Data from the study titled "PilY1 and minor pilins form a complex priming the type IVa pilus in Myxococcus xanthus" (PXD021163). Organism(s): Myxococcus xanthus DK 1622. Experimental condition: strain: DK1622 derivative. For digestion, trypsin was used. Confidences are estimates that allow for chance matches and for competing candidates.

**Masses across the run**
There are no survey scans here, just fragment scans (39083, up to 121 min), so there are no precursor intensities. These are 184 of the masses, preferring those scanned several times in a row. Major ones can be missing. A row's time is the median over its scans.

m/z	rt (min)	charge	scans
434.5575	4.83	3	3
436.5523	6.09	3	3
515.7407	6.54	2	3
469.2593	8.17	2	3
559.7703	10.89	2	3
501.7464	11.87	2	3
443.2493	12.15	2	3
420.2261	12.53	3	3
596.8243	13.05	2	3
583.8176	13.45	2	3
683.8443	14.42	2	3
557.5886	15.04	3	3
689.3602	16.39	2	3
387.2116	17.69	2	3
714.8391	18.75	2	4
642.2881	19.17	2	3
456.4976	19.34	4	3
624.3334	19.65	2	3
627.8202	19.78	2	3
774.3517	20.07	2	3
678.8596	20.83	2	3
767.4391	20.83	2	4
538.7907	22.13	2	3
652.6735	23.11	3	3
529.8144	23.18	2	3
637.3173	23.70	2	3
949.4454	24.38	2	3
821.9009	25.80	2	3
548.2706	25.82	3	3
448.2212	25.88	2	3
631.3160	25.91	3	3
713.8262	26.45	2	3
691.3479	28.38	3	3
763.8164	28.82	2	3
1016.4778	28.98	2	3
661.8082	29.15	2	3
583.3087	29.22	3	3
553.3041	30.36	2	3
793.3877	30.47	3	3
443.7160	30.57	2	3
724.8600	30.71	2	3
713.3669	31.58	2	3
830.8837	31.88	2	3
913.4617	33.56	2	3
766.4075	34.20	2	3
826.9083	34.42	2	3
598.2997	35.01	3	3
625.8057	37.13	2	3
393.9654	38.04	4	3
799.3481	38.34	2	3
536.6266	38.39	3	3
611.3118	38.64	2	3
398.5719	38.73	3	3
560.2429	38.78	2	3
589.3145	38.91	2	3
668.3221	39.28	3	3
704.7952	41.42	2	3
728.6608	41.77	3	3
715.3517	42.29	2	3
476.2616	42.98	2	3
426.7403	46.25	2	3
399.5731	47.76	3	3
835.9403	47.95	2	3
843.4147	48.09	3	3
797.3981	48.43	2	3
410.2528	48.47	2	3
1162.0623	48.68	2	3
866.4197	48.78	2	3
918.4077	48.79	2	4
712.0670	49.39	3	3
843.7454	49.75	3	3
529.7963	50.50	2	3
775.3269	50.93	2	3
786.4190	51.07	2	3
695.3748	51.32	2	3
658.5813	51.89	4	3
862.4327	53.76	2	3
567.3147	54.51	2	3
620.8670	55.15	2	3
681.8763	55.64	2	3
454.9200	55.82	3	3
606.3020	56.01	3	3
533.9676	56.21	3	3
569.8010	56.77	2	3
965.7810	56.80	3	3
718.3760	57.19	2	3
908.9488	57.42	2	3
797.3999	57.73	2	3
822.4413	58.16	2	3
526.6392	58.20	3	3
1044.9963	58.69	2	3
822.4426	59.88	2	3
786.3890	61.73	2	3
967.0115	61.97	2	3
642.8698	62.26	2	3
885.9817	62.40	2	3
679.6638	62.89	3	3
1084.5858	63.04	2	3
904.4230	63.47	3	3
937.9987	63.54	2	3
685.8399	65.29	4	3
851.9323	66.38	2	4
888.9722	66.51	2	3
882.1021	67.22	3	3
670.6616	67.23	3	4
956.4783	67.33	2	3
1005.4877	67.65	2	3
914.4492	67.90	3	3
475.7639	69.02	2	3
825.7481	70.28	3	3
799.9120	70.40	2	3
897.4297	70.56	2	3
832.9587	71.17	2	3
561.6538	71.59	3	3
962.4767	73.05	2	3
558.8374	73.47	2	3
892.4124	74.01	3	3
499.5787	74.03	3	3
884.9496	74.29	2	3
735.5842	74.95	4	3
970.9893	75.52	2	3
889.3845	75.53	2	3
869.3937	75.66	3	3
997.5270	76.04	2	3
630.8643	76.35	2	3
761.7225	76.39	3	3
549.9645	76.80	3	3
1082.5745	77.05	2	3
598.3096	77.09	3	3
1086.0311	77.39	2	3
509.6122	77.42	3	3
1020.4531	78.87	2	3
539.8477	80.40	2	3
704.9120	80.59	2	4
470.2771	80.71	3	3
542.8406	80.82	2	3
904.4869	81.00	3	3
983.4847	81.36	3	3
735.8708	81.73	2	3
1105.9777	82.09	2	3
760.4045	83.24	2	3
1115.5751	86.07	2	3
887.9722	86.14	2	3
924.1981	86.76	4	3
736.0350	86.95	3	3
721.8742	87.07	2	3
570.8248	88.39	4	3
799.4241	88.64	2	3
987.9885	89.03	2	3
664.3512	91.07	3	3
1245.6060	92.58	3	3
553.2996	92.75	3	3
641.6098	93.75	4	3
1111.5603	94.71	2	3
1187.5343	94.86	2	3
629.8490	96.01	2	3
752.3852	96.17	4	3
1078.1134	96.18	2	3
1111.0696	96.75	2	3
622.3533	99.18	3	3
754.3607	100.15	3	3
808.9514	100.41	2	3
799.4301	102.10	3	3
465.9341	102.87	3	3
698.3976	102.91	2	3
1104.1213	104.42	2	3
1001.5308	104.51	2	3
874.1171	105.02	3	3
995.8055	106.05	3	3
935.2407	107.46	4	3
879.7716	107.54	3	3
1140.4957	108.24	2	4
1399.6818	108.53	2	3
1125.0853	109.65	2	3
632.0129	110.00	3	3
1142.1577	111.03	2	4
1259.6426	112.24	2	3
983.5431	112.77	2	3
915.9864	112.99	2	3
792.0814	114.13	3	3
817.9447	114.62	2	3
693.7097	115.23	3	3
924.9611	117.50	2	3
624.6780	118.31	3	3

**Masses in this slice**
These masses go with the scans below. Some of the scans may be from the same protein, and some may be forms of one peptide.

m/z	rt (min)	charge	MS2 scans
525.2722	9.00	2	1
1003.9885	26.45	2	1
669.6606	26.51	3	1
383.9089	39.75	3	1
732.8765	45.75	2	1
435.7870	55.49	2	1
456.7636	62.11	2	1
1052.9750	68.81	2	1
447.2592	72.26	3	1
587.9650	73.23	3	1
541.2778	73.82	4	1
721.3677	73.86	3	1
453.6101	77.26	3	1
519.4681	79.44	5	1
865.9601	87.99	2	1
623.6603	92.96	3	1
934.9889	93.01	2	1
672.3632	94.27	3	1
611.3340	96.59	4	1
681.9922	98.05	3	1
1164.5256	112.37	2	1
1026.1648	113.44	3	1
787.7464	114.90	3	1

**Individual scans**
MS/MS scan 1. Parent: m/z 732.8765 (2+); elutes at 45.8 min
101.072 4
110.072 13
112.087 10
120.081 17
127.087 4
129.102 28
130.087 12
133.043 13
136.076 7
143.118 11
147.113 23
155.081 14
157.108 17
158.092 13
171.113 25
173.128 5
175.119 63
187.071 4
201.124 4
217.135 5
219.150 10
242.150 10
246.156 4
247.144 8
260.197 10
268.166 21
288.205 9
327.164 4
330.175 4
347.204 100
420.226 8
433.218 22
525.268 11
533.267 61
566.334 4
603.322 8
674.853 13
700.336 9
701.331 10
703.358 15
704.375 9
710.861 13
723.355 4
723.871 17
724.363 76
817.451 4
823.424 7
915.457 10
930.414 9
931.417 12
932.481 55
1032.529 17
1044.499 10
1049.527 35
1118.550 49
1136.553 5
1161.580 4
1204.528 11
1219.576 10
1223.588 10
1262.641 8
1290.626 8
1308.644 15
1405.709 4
Sequences that fit:
1) RFEGLTLDADTAR (confident)
Source protein: Peptidyl-dipeptidase A (MXAN_3581, Q1D6F2)
What each peak is: immonium R-NH3 (112.087); immonium F (120.081); int GL-CO (143.118); y1-H2O (157.108); y1-NH3 (158.092); int GL (171.113); y1 (175.119); int EG (187.071); y2 (246.156); y3-NH3 (330.175); y3 (347.204); b3 (433.218); y5 (533.267); b5 (603.322); b6 (704.375); prec-H2O(2+) (723.871); prec-NH3(2+) (724.363); b7 (817.451); b8-NH3 (915.457); b8 (932.481); y10 (1032.529); b10 (1118.550); y11 (1161.580); b11 (1219.576); a12 (1262.641); b12 (1290.626); y12 (1308.644)

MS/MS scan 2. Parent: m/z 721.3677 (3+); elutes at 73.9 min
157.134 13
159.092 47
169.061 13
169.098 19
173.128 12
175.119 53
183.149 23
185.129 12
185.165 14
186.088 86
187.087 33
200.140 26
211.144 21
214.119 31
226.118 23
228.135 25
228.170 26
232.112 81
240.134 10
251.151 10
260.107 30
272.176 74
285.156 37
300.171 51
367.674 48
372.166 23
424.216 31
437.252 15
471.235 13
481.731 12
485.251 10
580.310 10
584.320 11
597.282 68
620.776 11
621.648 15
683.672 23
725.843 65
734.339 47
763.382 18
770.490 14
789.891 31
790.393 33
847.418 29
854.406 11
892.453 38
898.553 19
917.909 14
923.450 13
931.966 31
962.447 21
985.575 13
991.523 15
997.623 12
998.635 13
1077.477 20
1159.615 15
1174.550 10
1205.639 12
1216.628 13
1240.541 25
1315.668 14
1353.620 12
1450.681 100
Sequences that fit:
1) LWGQVKPLYDDLHC(cam)YVR (confident)
Source protein: Peptidyl-dipeptidase A (MXAN_3581, Q1D6F2)
What each peak is: immonium W (159.092); y1 (175.119); int PL-CO (183.149); int GQ (186.088); int QV-CO (200.140); int PL (211.144); int QV (228.135); int VK (228.170); int LH (251.151); a2 (272.176); int GQV (285.156); b2 (300.171); y5(2+) (367.674); int WGQ (372.166); y6(2+) (424.216); y3 (437.252); int WGQV (471.235); y7(2+) (481.731); b4 (485.251); b5 (584.320); y4 (597.282); y9(2+) (620.776); y15(3+) (621.648); y16(3+) (683.672); y11(2+) (725.843); y5 (734.339); y12(2+) (789.891); y12(2+) isotope (790.393); y6 (847.418); y15-NH3(2+) (923.450); y15(2+) (931.966); y7 (962.447); y8 (1077.477); y9 (1240.541); b11 (1315.668); y10 (1353.620); y11 (1450.681)

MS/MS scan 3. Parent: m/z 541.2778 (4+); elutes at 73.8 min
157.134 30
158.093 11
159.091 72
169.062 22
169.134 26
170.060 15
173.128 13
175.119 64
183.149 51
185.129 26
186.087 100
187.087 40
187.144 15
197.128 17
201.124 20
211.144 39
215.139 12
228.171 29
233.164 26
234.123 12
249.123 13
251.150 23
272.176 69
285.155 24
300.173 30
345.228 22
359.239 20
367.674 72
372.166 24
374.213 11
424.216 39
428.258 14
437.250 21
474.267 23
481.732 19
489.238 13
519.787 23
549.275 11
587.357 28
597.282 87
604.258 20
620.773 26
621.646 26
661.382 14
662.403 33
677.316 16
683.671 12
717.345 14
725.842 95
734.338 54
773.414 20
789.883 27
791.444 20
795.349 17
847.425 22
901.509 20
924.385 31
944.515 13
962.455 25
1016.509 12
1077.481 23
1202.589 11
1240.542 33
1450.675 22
Same neutral mass as scan 2, in a different charge state and at about the same time. Recurring here: scan 2's y8, y9, y9(2+), y11, y11(2+), y12(2+), y15(3+) and y16(3+).
Sequences that fit:
1) LWGQVKPLYDDLHC(cam)YVR (confident)
Source protein: Peptidyl-dipeptidase A (MXAN_3581, Q1D6F2)
What each peak is: y1-NH3 (158.093); immonium W (159.091); y1 (175.119); int PL-CO (183.149); int GQ (186.087); int PL (211.144); int VK (228.171); int LH (251.150); a2 (272.176); int GQV (285.155); b2 (300.173); y5(2+) (367.674); int WGQ (372.166); y6(2+) (424.216); y3 (437.250); y7(2+) (481.732); int PLYD (489.238); y4 (597.282); int PLYDD (604.258); y9(2+) (620.773); y15(3+) (621.646); y10(2+) (677.316); y16(3+) (683.671); int PLYDDL (717.345); y11(2+) (725.842); y5 (734.338); y12(2+) (789.883); y6 (847.425); y7 (962.455); y8 (1077.481); y9 (1240.542); y11 (1450.675)
Probable co-eluting peptide: RYQTMDELLEGLR (3+), giving y3 (345.228); y4 (474.267); b4 (549.275); b6 (795.349); b7 (924.385)

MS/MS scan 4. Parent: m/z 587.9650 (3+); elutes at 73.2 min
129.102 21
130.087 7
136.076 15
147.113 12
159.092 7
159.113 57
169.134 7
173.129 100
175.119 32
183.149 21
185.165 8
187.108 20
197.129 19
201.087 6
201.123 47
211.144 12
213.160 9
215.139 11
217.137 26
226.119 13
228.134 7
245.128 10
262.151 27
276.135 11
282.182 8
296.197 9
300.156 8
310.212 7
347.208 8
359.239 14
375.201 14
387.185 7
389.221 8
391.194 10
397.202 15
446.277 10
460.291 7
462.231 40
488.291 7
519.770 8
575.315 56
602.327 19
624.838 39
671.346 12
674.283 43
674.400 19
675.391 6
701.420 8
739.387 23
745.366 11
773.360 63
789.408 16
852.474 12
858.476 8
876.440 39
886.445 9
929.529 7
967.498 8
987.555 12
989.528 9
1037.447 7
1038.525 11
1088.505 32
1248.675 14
Sequences that fit:
1) C(cam)RDLEVLSDVIAESR (confident)
Source protein: Peptidyl-dipeptidase A (MXAN_3581, Q1D6F2)
What each peak is: y1 (175.119); y2 (262.151); b6(2+) (387.185); y3 (391.194); y4 (462.231); y5 (575.315); a6 (745.366); b6 (773.360); y7 (789.408); y8 (876.440); b7 (886.445); y9 (989.528); b9 (1088.505)
Probable co-eluting peptide: TVITVPLADIHGADALR (3+), giving b2 (201.123); y3 (359.239); y6 (602.327); y7 (739.387); y8 (852.474); y9 (967.498); y12 (1248.675)

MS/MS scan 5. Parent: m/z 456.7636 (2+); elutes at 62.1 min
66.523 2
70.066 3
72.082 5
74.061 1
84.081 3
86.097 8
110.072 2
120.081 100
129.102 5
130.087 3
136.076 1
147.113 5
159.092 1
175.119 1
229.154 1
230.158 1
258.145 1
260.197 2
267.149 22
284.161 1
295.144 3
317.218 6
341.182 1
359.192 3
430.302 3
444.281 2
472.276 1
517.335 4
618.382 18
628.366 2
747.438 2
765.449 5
Sequences that fit:
1) FFTSLGLK (confident)
Source protein: Peptidyl-dipeptidase A (MXAN_3581, Q1D6F2)
What each peak is: immonium T (74.061); immonium K-NH3 (84.081); immonium L/I (86.097); immonium F (120.081); y1-H2O (129.102); y1-NH3 (130.087); y1 (147.113); int SLG (258.145); y2 (260.197); a2 (267.149); b2 (295.144); y3 (317.218); int TSLG (359.192); y4 (430.302); y5 (517.335); y6 (618.382); y7-H2O (747.438); y7 (765.449)

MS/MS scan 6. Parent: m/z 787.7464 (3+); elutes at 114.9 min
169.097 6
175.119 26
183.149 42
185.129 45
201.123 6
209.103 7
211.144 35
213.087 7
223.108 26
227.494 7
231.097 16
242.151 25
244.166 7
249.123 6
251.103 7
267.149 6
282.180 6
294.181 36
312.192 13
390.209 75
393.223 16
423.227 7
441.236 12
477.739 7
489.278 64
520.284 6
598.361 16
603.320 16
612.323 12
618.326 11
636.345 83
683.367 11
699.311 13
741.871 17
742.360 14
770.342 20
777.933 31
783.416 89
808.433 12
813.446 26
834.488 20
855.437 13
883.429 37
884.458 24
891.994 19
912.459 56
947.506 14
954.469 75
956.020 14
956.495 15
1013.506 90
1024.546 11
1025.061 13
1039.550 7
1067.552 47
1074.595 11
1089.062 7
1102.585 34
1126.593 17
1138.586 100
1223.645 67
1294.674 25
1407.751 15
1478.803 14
Sequences that fit:
1) ALGFEEVHALAPLTEFFVGGTR (confident)
Source protein: Conserved domain protein (MXAN_1287, Q1DCS9)
What each peak is: int AP (169.097); y1 (175.119); int PL-CO (183.149); b2 (185.129); int HA (209.103); int PL (211.144); int TE-H2O (213.087); int TE (231.097); b3 (242.151); int LAP (282.180); int PLT-H2O (294.181); int PLT (312.192); y4 (390.209); int HALA (393.223); int PLTE (441.236); b9(2+) (477.739); y5 (489.278); y11-H2O(2+) (603.320); y11(2+) (612.323); b12(2+) (618.326); y6 (636.345); y7 (783.416); y15(2+) (808.433); a8 (855.437); b8 (883.429); y8 (912.459); b9 (954.469); y9 (1013.506); b10 (1067.552); y20(2+) (1089.062); y10 (1126.593); b11 (1138.586); y11 (1223.645); y12 (1294.674); y13 (1407.751); y14 (1478.803)

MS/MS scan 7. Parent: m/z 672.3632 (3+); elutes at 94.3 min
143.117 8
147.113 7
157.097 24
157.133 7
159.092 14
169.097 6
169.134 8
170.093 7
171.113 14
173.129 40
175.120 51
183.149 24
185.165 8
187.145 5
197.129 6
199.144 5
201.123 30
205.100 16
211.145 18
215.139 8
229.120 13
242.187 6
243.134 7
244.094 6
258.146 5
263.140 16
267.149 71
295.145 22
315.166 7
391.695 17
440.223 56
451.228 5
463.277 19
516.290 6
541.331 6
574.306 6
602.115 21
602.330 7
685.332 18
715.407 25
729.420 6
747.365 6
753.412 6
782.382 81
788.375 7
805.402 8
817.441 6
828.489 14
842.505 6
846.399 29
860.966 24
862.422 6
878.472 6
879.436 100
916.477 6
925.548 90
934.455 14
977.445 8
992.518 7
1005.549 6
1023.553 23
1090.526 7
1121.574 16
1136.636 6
Sequences that fit:
1) FFTSLGLKELPPSFFER (confident)
Source protein: Peptidyl-dipeptidase A (MXAN_3581, Q1D6F2)
What each peak is: int LG-CO (143.117); int LG (171.113); int SL-CO (173.129); y1 (175.120); int LP-CO (183.149); int SL (201.123); int LP (211.145); int EL-CO (215.139); int LK (242.187); int EL (243.134); int KE (258.146); a2 (267.149); b2 (295.145); y6(2+) (391.695); y7(2+) (440.223); y3 (451.228); y5 (685.332); y6 (782.382); y15(2+) (860.966); y7-NH3 (862.422); y7 (879.436); y8 (992.518); b9-H2O (1005.549); b9 (1023.553); y9 (1121.574); b10 (1136.636)

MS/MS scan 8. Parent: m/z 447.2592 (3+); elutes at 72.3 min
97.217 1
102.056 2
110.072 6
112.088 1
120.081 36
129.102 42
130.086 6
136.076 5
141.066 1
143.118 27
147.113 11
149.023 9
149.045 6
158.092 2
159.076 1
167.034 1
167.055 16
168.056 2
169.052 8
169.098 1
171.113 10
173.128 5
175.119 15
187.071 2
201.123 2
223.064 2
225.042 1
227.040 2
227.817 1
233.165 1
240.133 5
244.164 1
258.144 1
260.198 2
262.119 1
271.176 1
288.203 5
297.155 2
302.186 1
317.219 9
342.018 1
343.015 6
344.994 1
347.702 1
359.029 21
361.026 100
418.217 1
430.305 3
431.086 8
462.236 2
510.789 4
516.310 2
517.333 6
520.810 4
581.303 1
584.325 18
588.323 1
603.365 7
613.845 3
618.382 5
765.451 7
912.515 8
Against scan 5, the neutral mass is about 427.24 Da heavier. Recurring here: scan 5's y1, y2, y3, y4, y5, y6 and y7.
Sequences that fit:
1) LGEKFFTSLGLK (confident)
Source protein: Peptidyl-dipeptidase A (MXAN_3581, Q1D6F2)
What each peak is: immonium E (102.056); immonium F (120.081); y1-H2O (129.102); y1-NH3 (130.086); a2 (143.118); y1 (147.113); b2 (171.113); int SLG-H2O (240.133); int SLG (258.144); y2 (260.198); y3 (317.219); y4 (430.305); int GEKF (462.236); y5 (517.333); y9(2+) (520.810); b11-H2O(2+) (588.323); y11(2+) (613.845); y6 (618.382); y7 (765.451); y8 (912.515)

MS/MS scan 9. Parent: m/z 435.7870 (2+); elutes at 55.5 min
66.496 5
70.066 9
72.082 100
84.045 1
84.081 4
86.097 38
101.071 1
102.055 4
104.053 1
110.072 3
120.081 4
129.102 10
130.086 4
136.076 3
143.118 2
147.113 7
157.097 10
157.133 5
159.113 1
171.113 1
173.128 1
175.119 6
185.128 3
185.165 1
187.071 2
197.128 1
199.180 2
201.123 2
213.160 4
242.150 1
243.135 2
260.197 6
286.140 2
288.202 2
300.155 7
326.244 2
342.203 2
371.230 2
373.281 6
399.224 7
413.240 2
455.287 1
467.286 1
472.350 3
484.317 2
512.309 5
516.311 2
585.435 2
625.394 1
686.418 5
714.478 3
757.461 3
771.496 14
Sequences that fit:
1) VGELVLIK (confident)
Source protein: Type 3 secretion system ATPase (MXAN_2442, Q1D9L1)
What each peak is: immonium V (72.082); immonium E-H2O (84.045); immonium K-NH3 (84.081); immonium L/I (86.097); immonium E (102.055); a2 (129.102); y1-NH3 (130.086); y1 (147.113); b2 (157.097); int LV-CO (185.165); int GE (187.071); int LV (213.160); int EL (243.135); y2 (260.197); b3 (286.140); int GEL (300.155); int LVL (326.244); int ELV (342.203); a4 (371.230); y3 (373.281); b4 (399.224); int ELVL (455.287); y4 (472.350); y5 (585.435); y6 (714.478); y7 (771.496)
Probable co-eluting peptide: LAGLEVLR (2+), giving y1 (175.119); b2 (185.128); b3 (242.150); y2 (288.202); y4 (516.311); y6 (686.418); y7 (757.461)

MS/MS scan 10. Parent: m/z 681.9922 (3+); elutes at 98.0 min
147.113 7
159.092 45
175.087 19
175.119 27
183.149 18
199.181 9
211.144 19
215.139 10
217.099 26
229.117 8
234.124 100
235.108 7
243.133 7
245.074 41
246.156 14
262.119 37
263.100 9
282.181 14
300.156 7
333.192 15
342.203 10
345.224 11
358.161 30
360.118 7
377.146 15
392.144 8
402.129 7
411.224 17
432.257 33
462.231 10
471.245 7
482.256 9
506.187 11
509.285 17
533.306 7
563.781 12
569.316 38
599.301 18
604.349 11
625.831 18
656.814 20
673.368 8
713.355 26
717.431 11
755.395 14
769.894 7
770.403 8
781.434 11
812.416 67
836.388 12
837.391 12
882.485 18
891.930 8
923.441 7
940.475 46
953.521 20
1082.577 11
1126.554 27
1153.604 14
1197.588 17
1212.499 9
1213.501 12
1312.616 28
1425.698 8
Sequences that fit:
1) NFDELLDAWQGWHSVAR (confident)
Source protein: Peptidyl-dipeptidase A (MXAN_3581, Q1D6F2)
What each peak is: immonium W (159.092); y1 (175.119); int EL-CO (215.139); int LD (229.117); a2 (234.124); int FD-CO (235.108); int EL (243.133); int DE (245.074); y2 (246.156); b2 (262.119); int FD (263.100); int LDA (300.156); int LLD (342.203); y3 (345.224); int DEL (358.161); b3-NH3 (360.118); b3 (377.146); int FDE (392.144); y4 (432.257); y8-NH3(2+) (462.231); int DELL (471.245); b4 (506.187); y9(2+) (563.781); y5 (569.316); y10(2+) (599.301); y11(2+) (656.814); y12(2+) (713.355); y6 (755.395); y13(2+) (769.894); y7 (812.416); y15(2+) (891.930); y8-NH3 (923.441); y8 (940.475); y9 (1126.554); y10 (1197.588); y11 (1312.616); y12 (1425.698)

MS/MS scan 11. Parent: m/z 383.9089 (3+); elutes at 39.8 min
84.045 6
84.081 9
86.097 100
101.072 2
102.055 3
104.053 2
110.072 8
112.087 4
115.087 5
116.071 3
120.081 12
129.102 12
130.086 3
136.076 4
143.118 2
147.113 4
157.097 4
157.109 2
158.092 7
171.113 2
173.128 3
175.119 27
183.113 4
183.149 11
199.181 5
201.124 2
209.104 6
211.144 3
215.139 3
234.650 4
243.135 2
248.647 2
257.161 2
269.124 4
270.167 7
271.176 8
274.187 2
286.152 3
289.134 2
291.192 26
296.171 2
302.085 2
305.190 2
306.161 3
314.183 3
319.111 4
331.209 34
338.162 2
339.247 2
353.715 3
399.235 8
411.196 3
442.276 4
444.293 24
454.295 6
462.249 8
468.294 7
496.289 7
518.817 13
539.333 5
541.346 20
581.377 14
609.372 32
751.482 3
Sequences that fit:
1) IERPLPLGVR (confident)
Source protein: Type 3 secretion system ATPase (MXAN_2442, Q1D9L1)
What each peak is: immonium E-H2O (84.045); immonium L/I (86.097); immonium E (102.055); immonium R-NH3 (112.087); int GV-CO (129.102); int LG-CO (143.118); int GV (157.097); y1-H2O (157.109); y1-NH3 (158.092); int LG (171.113); y1 (175.119); int PL-CO (183.149); int PL (211.144); a2 (215.139); b2 (243.135); b4(2+) (248.647); y2-NH3 (257.161); y5(2+) (271.176); y2 (274.187); int ER (286.152); b5(2+) (305.190); y3-NH3 (314.183); y3 (331.209); b6(2+) (353.715); b3 (399.235); y4 (444.293); y8(2+) (454.295); a4 (468.294); b4 (496.289); y9(2+) (518.817); y5 (541.346); a5 (581.377); b5 (609.372); y7 (751.482)

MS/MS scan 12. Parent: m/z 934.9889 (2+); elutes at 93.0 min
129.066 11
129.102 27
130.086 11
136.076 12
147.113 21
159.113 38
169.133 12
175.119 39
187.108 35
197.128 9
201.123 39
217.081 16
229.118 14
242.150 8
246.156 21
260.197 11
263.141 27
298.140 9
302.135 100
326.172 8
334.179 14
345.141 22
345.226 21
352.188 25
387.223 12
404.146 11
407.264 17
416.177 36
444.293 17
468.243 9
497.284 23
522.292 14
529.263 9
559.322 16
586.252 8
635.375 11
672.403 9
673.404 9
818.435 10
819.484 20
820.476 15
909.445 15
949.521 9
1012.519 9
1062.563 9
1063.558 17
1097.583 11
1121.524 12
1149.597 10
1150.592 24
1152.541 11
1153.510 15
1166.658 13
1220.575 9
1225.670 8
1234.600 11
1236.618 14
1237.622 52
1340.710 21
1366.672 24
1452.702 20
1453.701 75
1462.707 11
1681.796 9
Sequences that fit:
1) TDQAIDKYDAIIDFLK (confident)
Source protein: Type 3 secretion system ATPase (MXAN_2442, Q1D9L1)
What each peak is: y1-H2O (129.102); y1-NH3 (130.086); immonium Y (136.076); y1 (147.113); b2 (217.081); y2 (260.197); b3 (345.141); y3 (407.264); b4 (416.177); y4 (522.292); b5 (529.263); y5 (635.375); y14-NH3(2+) (818.435); y9 (1097.583); b10 (1121.524); y10 (1225.670); b11 (1234.600); y11 (1340.710); b13 (1462.707)
Probable co-eluting peptide: SVDISESSNEFLDVVAR (2+), giving y1 (175.119); b2 (187.108); y2 (246.156); b3 (302.135); y3 (345.226); y4 (444.293); y5 (559.322); y6 (672.403); y9 (1062.563); y10 (1149.597); y11 (1236.618); y13 (1452.702)

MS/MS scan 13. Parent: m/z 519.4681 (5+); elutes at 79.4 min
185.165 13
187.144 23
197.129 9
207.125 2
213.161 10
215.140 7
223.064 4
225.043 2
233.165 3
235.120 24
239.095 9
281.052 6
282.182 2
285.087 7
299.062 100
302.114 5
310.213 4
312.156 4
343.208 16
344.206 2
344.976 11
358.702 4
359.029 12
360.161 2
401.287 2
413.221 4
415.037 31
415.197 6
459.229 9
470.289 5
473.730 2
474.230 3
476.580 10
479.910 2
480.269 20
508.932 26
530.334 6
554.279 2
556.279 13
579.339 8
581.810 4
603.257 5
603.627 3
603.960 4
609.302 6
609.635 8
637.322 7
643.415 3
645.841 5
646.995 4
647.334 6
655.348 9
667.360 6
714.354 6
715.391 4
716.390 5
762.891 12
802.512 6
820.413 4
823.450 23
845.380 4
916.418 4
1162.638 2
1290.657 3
Sequences that fit:
1) VLMDPVLWDPHQEGLFHVHPAR (confident)
Source protein: Conserved domain protein (MXAN_1287, Q1DCS9)
What each peak is: a2 (185.165); b2 (213.161); int PVL (310.213); int DPV (312.156); y3 (343.208); b3 (344.206); y6(2+) (358.702); int LMD (360.161); int LWD (415.197); b4 (459.229); y12(3+) (476.580); y4 (480.269); y13(3+) (508.932); b5 (556.279); y5 (579.339); y10(2+) (581.810); y15(3+) (609.302); y15(3+) isotope (609.635); y11-NH3(2+) (637.322); y11(2+) (645.841); y16(3+) (646.995); y16(3+) isotope (647.334); b6 (655.348); y12(2+) (714.354); y6 (716.390); y13(2+) (762.891); y14(2+) (820.413); y11 (1290.657)
Probable co-eluting peptide: RMEEGLEALELLR (3+), giving y3 (401.287); b5 (603.257); y5 (643.415); b7 (845.380); b8 (916.418)

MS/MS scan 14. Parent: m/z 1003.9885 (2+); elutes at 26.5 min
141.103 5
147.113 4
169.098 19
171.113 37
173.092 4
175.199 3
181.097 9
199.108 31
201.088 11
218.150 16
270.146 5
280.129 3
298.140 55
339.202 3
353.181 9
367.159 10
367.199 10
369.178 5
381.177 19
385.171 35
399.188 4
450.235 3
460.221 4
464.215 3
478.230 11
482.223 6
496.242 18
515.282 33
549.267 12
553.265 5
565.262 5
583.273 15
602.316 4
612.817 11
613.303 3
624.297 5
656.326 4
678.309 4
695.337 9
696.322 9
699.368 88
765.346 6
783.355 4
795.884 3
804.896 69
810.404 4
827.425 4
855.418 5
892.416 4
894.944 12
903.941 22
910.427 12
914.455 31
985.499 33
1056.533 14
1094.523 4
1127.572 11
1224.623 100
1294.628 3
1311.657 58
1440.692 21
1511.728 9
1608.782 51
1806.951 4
Sequences that fit:
1) EAPTPAESPAAASQPSPAEAK (confident)
Source protein: Peptidyl-dipeptidase A (MXAN_3581, Q1D6F2)
What each peak is: int AP-CO (141.103); y1 (147.113); int AP (169.098); int PT-CO (171.113); a2 (173.092); int PT-H2O (181.097); int PT (199.108); b2 (201.088); y2 (218.150); a3 (270.146); b3-H2O (280.129); b3 (298.140); int PSPA (353.181); int APTP (367.199); int PAEA (369.178); b4-H2O (381.177); int PAES (385.171); b4 (399.188); b5-H2O (478.230); int PAESP (482.223); b5 (496.242); y5 (515.282); b6-H2O (549.267); int PAESPA (553.265); int PTPAES (583.273); y6 (602.316); y13(2+) (612.817); y14(2+) (656.326); b7-H2O (678.309); b7 (696.322); y7 (699.368); b8-H2O (765.346); b8 (783.355); y17-H2O(2+) (795.884); y17(2+) (804.896); y8-NH3 (810.404); y8 (827.425); y18(2+) (855.418); y19-H2O(2+) (894.944); y19(2+) (903.941); y9 (914.455); y10 (985.499); y11 (1056.533); y12 (1127.572); y13 (1224.623); y14-NH3 (1294.628); y14 (1311.657); y15 (1440.692); y16 (1511.728); y17 (1608.782)

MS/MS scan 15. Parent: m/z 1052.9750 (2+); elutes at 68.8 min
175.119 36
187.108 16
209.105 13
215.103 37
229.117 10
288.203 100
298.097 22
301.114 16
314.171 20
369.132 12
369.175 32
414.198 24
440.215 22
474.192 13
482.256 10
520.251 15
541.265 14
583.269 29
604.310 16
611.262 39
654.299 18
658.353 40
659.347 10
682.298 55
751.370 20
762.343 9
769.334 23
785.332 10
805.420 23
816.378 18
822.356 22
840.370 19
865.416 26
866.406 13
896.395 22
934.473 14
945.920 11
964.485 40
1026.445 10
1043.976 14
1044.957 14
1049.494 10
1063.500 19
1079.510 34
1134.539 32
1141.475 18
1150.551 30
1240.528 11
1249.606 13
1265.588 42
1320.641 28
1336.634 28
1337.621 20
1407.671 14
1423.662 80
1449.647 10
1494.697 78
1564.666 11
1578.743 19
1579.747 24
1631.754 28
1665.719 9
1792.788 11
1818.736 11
Sequences that fit:
1) DVVC(cam)HASAWDVNFSNDLR (confident)
Source protein: Peptidyl-dipeptidase A (MXAN_3581, Q1D6F2)
What each peak is: y1 (175.119); a2 (187.108); int HA (209.105); b2 (215.103); int DL (229.117); y2 (288.203); int C(cam)H (298.097); b3 (314.171); int C(cam)HA (369.132); a5 (583.269); y5 (604.310); b5 (611.262); a6 (654.299); b6 (682.298); y6 (751.370); b7 (769.334); y14(2+) (816.378); b8-H2O (822.356); b8 (840.370); y7 (865.416); y15(2+) (896.395); y8 (964.485); b9 (1026.445); prec-H2O(2+) (1043.976); y9 (1079.510); b10 (1141.475); b11 (1240.528); y10 (1265.588); y11 (1336.634); y12 (1423.662); y13 (1494.697); y14 (1631.754)

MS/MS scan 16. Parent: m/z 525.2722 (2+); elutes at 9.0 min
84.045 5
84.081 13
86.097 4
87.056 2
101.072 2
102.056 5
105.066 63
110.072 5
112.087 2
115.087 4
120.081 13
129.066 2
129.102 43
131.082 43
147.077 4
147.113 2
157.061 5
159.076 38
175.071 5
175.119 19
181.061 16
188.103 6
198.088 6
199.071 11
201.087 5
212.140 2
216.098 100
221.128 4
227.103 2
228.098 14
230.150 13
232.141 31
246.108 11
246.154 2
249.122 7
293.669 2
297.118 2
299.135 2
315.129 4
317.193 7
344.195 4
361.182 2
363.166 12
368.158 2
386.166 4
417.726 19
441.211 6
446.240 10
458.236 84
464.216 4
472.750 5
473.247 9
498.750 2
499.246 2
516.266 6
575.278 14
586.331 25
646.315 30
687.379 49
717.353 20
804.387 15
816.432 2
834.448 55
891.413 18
Sequences that fit:
1) SQFTKPEGR (confident)
Source protein: Peptidyl-dipeptidase A (MXAN_3581, Q1D6F2)
What each peak is: immonium E-H2O (84.045); immonium K-NH3 (84.081); immonium Q (101.072); immonium E (102.056); immonium R-NH3 (112.087); immonium F (120.081); y1 (175.119); a2 (188.103); b2-H2O (198.088); b2-NH3 (199.071); int TK-H2O (212.140); b2 (216.098); int FT-CO (221.128); int PE (227.103); int TK (230.150); y2 (232.141); int FT (249.122); y5(2+) (293.669); y6(2+) (344.195); y3 (361.182); b3 (363.166); y7(2+) (417.726); y4-NH3 (441.211); y4 (458.236); b4 (464.216); y8-H2O(2+) (472.750); y8-NH3(2+) (473.247); prec-H2O(2+) (516.266); b5-NH3 (575.278); y5 (586.331); y6 (687.379); y7-H2O (816.432); y7 (834.448)
Probable co-eluting peptide: SASSAAEEAAR (2+), giving b2 (159.076); b3 (246.108); y2 (246.154); y3 (317.193); y6 (646.315); y7 (717.353); y8 (804.387); y9 (891.413)

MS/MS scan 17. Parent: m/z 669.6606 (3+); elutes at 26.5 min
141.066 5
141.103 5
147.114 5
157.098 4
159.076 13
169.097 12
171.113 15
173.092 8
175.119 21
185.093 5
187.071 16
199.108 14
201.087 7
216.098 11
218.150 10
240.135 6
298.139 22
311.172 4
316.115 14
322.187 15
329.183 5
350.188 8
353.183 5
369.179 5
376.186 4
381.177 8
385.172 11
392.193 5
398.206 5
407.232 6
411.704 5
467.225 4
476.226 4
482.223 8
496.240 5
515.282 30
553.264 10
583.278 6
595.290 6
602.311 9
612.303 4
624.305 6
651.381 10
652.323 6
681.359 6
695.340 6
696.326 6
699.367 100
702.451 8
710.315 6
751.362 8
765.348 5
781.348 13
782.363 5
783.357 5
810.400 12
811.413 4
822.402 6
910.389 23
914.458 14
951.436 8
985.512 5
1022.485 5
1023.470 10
Same neutral mass as scan 14, at another charge and at about the same time. The peaks in common include that scan's b7, b8, y1, y2, y5, y6, y7 and y9.
Sequences that fit:
1) EAPTPAESPAAASQPSPAEAK (confident)
Source protein: Peptidyl-dipeptidase A (MXAN_3581, Q1D6F2)
What each peak is: int AS-H2O (141.066); int AP-CO (141.103); y1 (147.114); int SP-CO (157.098); int AS (159.076); int AP (169.097); int PT-CO (171.113); a2 (173.092); int SP (185.093); int PT (199.108); b2 (201.087); int SQ (216.098); y2 (218.150); int PAA (240.135); b3 (298.139); int PAAA (311.172); y3-H2O (329.183); y7(2+) (350.188); int PSPA (353.183); int PAEA (369.179); b4-H2O (381.177); int PAES (385.172); int PAAAS (398.206); int PAESP (482.223); b5 (496.240); y5 (515.282); int PAESPA (553.264); y6 (602.311); y7-H2O (681.359); b7 (696.326); y7 (699.367); b8-H2O (765.348); b8 (783.357); y8-NH3 (810.400); y9 (914.458); b10 (951.436); b11 (1022.485)
Probable co-eluting peptide: GEEIEADEYGAR (2+), giving y1 (175.119); b2 (187.071); b3 (316.115); y6 (710.315); y7 (781.348); y8 (910.389); y9 (1023.470)

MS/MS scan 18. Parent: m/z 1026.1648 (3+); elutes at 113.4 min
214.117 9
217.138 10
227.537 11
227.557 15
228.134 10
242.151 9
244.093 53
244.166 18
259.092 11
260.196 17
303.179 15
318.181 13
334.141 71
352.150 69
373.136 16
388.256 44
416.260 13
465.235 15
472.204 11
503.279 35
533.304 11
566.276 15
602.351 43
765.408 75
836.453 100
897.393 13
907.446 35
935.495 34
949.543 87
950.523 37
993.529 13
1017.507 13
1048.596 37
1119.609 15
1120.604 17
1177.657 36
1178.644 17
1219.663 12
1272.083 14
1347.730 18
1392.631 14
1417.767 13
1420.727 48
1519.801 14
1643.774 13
Sequences that fit:
1) STYITDDTEQNAAFVNEEVLAYVN(deam)GAIK (confident)
Source protein: Peptidyl-dipeptidase A (MXAN_3581, Q1D6F2)
What each peak is: int VN (214.117); int GAI (242.151); int NE (244.093); int EE (259.092); y2 (260.196); int AFV (318.181); b3-H2O (334.141); b3 (352.150); int NEE (373.136); y4 (388.256); b4 (465.235); int VNEE (472.204); y5 (503.279); b5 (566.276); y6 (602.351); y7 (765.408); y8 (836.453); b8 (897.393); y9 (949.543); y19-NH3(2+) (1017.507); y10 (1048.596); y11 (1177.657); y13 (1420.727); y14 (1519.801)

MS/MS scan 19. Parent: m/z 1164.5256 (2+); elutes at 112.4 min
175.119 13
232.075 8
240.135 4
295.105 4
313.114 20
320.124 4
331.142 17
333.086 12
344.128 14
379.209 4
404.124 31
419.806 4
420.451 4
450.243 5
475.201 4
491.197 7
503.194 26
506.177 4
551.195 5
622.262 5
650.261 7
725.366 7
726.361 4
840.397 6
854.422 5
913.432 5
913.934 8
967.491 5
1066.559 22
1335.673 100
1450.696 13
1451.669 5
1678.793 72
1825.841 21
Sequences that fit:
1) GDC(cam)AVFPMDPGDVLEFGAAGFR (confident)
Source protein: Conserved domain protein (MXAN_1287, Q1DCS9)
What each peak is: y1 (175.119); int C(cam)A (232.075); int C(cam)AV (331.142); b3 (333.086); int PMD (344.128); y3 (379.209); b4 (404.124); y4 (450.243); int FPMD (491.197); b5 (503.194); a6 (622.262); b6 (650.261); y7 (725.366); y8 (854.422); y17(2+) (913.432); y17(2+) isotope (913.934); y9 (967.491); y10 (1066.559); y13 (1335.673); y14 (1450.696); y16 (1678.793); y17 (1825.841)

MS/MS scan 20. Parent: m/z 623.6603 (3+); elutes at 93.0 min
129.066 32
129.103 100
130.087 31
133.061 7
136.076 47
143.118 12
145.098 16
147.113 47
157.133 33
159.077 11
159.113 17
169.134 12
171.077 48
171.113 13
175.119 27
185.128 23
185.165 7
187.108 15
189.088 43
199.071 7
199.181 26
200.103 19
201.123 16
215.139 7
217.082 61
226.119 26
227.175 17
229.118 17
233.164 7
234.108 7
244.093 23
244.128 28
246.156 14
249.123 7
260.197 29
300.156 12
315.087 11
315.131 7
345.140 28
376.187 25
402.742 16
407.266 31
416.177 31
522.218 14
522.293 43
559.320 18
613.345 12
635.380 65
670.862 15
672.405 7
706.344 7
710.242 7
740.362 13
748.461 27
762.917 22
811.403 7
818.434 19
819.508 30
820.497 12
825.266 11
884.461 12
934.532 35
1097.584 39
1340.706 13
Same neutral mass as scan 12, in a different charge state and at about the same time. Shared peaks include scan 12's b4, y1, y2, y3, y4, y5, y9 and y11.
Sequences that fit:
1) TDQAIDKYDAIIDFLK (confident)
Source protein: Type 3 secretion system ATPase (MXAN_2442, Q1D9L1)
What each peak is: y1-H2O (129.103); y1-NH3 (130.087); immonium Y (136.076); y1 (147.113); int AI-CO (157.133); int AI (185.128); a2 (189.088); b2-H2O (199.071); int II-CO (199.181); int QA (200.103); int ID-CO (201.123); b2 (217.082); int II (227.175); int ID (229.118); int DQ (244.093); int DK (244.128); y2 (260.197); int AID (300.156); int DQA (315.131); b3 (345.140); int IDF (376.187); y3 (407.266); b4 (416.177); int DKYD (522.218); y4 (522.293); y10(2+) (613.345); y5 (635.380); y11(2+) (670.862); y6 (748.461); y13(2+) (762.917); y14-NH3(2+) (818.434); y7 (819.508); y15(2+) (884.461); y8 (934.532); y9 (1097.584); y11 (1340.706)

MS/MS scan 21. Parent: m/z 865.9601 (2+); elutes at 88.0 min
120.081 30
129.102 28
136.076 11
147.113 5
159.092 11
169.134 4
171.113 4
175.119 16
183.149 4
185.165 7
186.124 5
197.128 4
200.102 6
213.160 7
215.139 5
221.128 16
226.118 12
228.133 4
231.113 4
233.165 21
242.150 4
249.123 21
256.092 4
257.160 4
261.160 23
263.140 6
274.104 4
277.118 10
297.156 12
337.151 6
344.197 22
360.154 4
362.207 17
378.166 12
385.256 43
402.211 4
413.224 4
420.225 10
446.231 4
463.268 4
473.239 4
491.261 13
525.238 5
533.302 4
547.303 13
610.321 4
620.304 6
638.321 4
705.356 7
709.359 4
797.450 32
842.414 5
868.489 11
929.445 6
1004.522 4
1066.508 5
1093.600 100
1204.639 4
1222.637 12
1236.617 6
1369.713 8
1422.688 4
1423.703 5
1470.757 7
Sequences that fit:
1) FLTFEPQAPLSDPLR (confident)
Source protein: Conserved domain protein (MXAN_1287, Q1DCS9)
What each peak is: immonium F (120.081); y1 (175.119); int LT-H2O (197.128); int QA (200.102); int LT (215.139); int TF-CO (221.128); int PQ (226.118); int TF-H2O (231.113); a2 (233.165); int TF (249.123); b2 (261.160); int FE (277.118); int PQA (297.156); b3-H2O (344.197); int TFE-H2O (360.154); b3 (362.207); int TFE (378.166); y3 (385.256); b4-H2O (491.261); y10(2+) (547.303); a5 (610.321); b5-H2O (620.304); b5 (638.321); y7 (797.450); y8 (868.489); y10 (1093.600); y11-H2O (1204.639); y11 (1222.637); y12 (1369.713); y13 (1470.757)

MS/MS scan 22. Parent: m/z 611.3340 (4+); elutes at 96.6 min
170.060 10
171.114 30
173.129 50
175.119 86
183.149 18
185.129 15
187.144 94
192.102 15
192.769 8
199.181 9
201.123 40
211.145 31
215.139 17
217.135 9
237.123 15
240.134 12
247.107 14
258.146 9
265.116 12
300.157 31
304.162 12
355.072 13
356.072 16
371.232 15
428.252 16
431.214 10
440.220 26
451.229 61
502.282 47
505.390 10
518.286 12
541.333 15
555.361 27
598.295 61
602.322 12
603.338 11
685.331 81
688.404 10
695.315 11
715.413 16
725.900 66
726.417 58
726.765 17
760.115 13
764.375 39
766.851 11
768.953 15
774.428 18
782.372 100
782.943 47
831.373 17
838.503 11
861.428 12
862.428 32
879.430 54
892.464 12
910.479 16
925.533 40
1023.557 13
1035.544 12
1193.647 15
Against scan 7, the neutral mass is about 427.24 Da heavier. Shared peaks include that scan's y1, y3, y5, y6, y7 and y7(2+).
Sequences that fit:
1) LGEKFFTSLGLKELPPSFFER (confident)
Source protein: Peptidyl-dipeptidase A (MXAN_3581, Q1D6F2)
What each peak is: b2 (171.114); int SL-CO (173.129); y1 (175.119); int LP-CO (183.149); int SL (201.123); int LP (211.145); int EK-H2O (240.134); int EK (258.146); b3 (300.157); y2 (304.162); int LKE (371.232); b4 (428.252); y7-H2O(2+) (431.214); y7(2+) (440.220); y3 (451.229); y4 (598.295); y5 (685.331); b13(2+) (725.900); y6-H2O (764.375); y6 (782.372); y7-H2O (861.428); y7 (879.430); b8-H2O (892.464); b8 (910.479); b9 (1023.557); b11 (1193.647)

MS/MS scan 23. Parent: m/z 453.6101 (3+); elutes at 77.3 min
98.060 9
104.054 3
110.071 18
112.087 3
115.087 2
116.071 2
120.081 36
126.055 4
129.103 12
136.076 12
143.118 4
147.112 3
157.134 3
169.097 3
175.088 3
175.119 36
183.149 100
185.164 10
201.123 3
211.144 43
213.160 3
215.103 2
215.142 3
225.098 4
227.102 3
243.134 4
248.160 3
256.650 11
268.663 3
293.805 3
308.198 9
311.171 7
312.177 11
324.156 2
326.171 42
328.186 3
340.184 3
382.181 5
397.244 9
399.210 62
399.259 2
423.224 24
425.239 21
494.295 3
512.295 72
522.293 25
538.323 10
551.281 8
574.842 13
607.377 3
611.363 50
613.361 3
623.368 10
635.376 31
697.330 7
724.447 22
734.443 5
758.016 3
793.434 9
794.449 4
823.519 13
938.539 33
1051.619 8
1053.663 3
Sequences that fit:
1) LPPLDVLVISHR (confident)
Source protein: Conserved domain protein (MXAN_1287, Q1DCS9)
What each peak is: immonium H (110.071); immonium R-NH3 (112.087); y1 (175.119); a2 (183.149); int VL-CO (185.164); int IS (201.123); b2 (211.144); int VL (213.160); int DV (215.103); int SH (225.098); y4(2+) (256.650); b3 (308.198); y2 (312.177); int PLD (326.171); int LDV (328.186); y3-NH3 (382.181); y3 (399.210); int PPLD (423.224); int PLDV (425.239); y4 (512.295); int PPLDV (522.293); int PLDVL (538.323); y10(2+) (574.842); a6 (607.377); y5 (611.363); y11(2+) (623.368); b6 (635.376); y6 (724.447); y7 (823.519); y8 (938.539); y9 (1051.619)

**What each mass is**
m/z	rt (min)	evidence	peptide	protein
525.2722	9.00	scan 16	SQFTKPEGR	Peptidyl-dipeptidase A (Q1D6F2)
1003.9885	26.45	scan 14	EAPTPAESPAAASQPSPAEAK	Peptidyl-dipeptidase A (Q1D6F2)
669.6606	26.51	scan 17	EAPTPAESPAAASQPSPAEAK	Peptidyl-dipeptidase A (Q1D6F2)
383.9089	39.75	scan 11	IERPLPLGVR	Type 3 secretion system ATPase (Q1D9L1)
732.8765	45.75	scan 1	RFEGLTLDADTAR	Peptidyl-dipeptidase A (Q1D6F2)
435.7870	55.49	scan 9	VGELVLIK	Type 3 secretion system ATPase (Q1D9L1)
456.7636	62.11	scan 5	FFTSLGLK	Peptidyl-dipeptidase A (Q1D6F2)
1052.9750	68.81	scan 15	DVVC(cam)HASAWDVNFSNDLR	Peptidyl-dipeptidase A (Q1D6F2)
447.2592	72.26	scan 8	LGEKFFTSLGLK	Peptidyl-dipeptidase A (Q1D6F2)
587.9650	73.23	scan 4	C(cam)RDLEVLSDVIAESR	Peptidyl-dipeptidase A (Q1D6F2)
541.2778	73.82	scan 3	LWGQVKPLYDDLHC(cam)YVR	Peptidyl-dipeptidase A (Q1D6F2)
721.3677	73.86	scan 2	LWGQVKPLYDDLHC(cam)YVR	Peptidyl-dipeptidase A (Q1D6F2)
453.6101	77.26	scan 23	LPPLDVLVISHR	Conserved domain protein (Q1DCS9)
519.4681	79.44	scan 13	VLMDPVLWDPHQEGLFHVHPAR	Conserved domain protein (Q1DCS9)
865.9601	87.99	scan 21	FLTFEPQAPLSDPLR	Conserved domain protein (Q1DCS9)
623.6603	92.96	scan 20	TDQAIDKYDAIIDFLK	Type 3 secretion system ATPase (Q1D9L1)
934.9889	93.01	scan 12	TDQAIDKYDAIIDFLK	Type 3 secretion system ATPase (Q1D9L1)
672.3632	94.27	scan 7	FFTSLGLKELPPSFFER	Peptidyl-dipeptidase A (Q1D6F2)
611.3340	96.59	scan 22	LGEKFFTSLGLKELPPSFFER	Peptidyl-dipeptidase A (Q1D6F2)
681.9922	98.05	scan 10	NFDELLDAWQGWHSVAR	Peptidyl-dipeptidase A (Q1D6F2)
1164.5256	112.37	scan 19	GDC(cam)AVFPMDPGDVLEFGAAGFR	Conserved domain protein (Q1DCS9)
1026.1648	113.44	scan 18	STYITDDTEQNAAFVNEEVLAYVN(deam)GAIK	Peptidyl-dipeptidase A (Q1D6F2)
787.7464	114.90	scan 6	ALGFEEVHALAPLTEFFVGGTR	Conserved domain protein (Q1DCS9)

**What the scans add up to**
- Scans 1, 2, 3, 4, 5, 7, 8, 10, 14, 15, 16, 17, 18 and 22: 12 peptides of Peptidyl-dipeptidase A (MXAN_3581, Q1D6F2). These scans cover residues 34-54, 79-106, 110-122, 170-201, 248-264 and 330-377 of its 624 residues.
- Scans 6, 13, 19, 21 and 23: 5 peptides of Conserved domain protein (MXAN_1287, Q1DCS9). These scans cover residues 20-41, 48-59, 92-113, 240-261 and 403-417 of its 466 residues.
- Scans 9, 11, 12 and 20: 3 peptides of Type 3 secretion system ATPase (MXAN_2442, Q1D9L1). These scans cover residues 41-48, 139-148 and 400-415 of its 437 residues.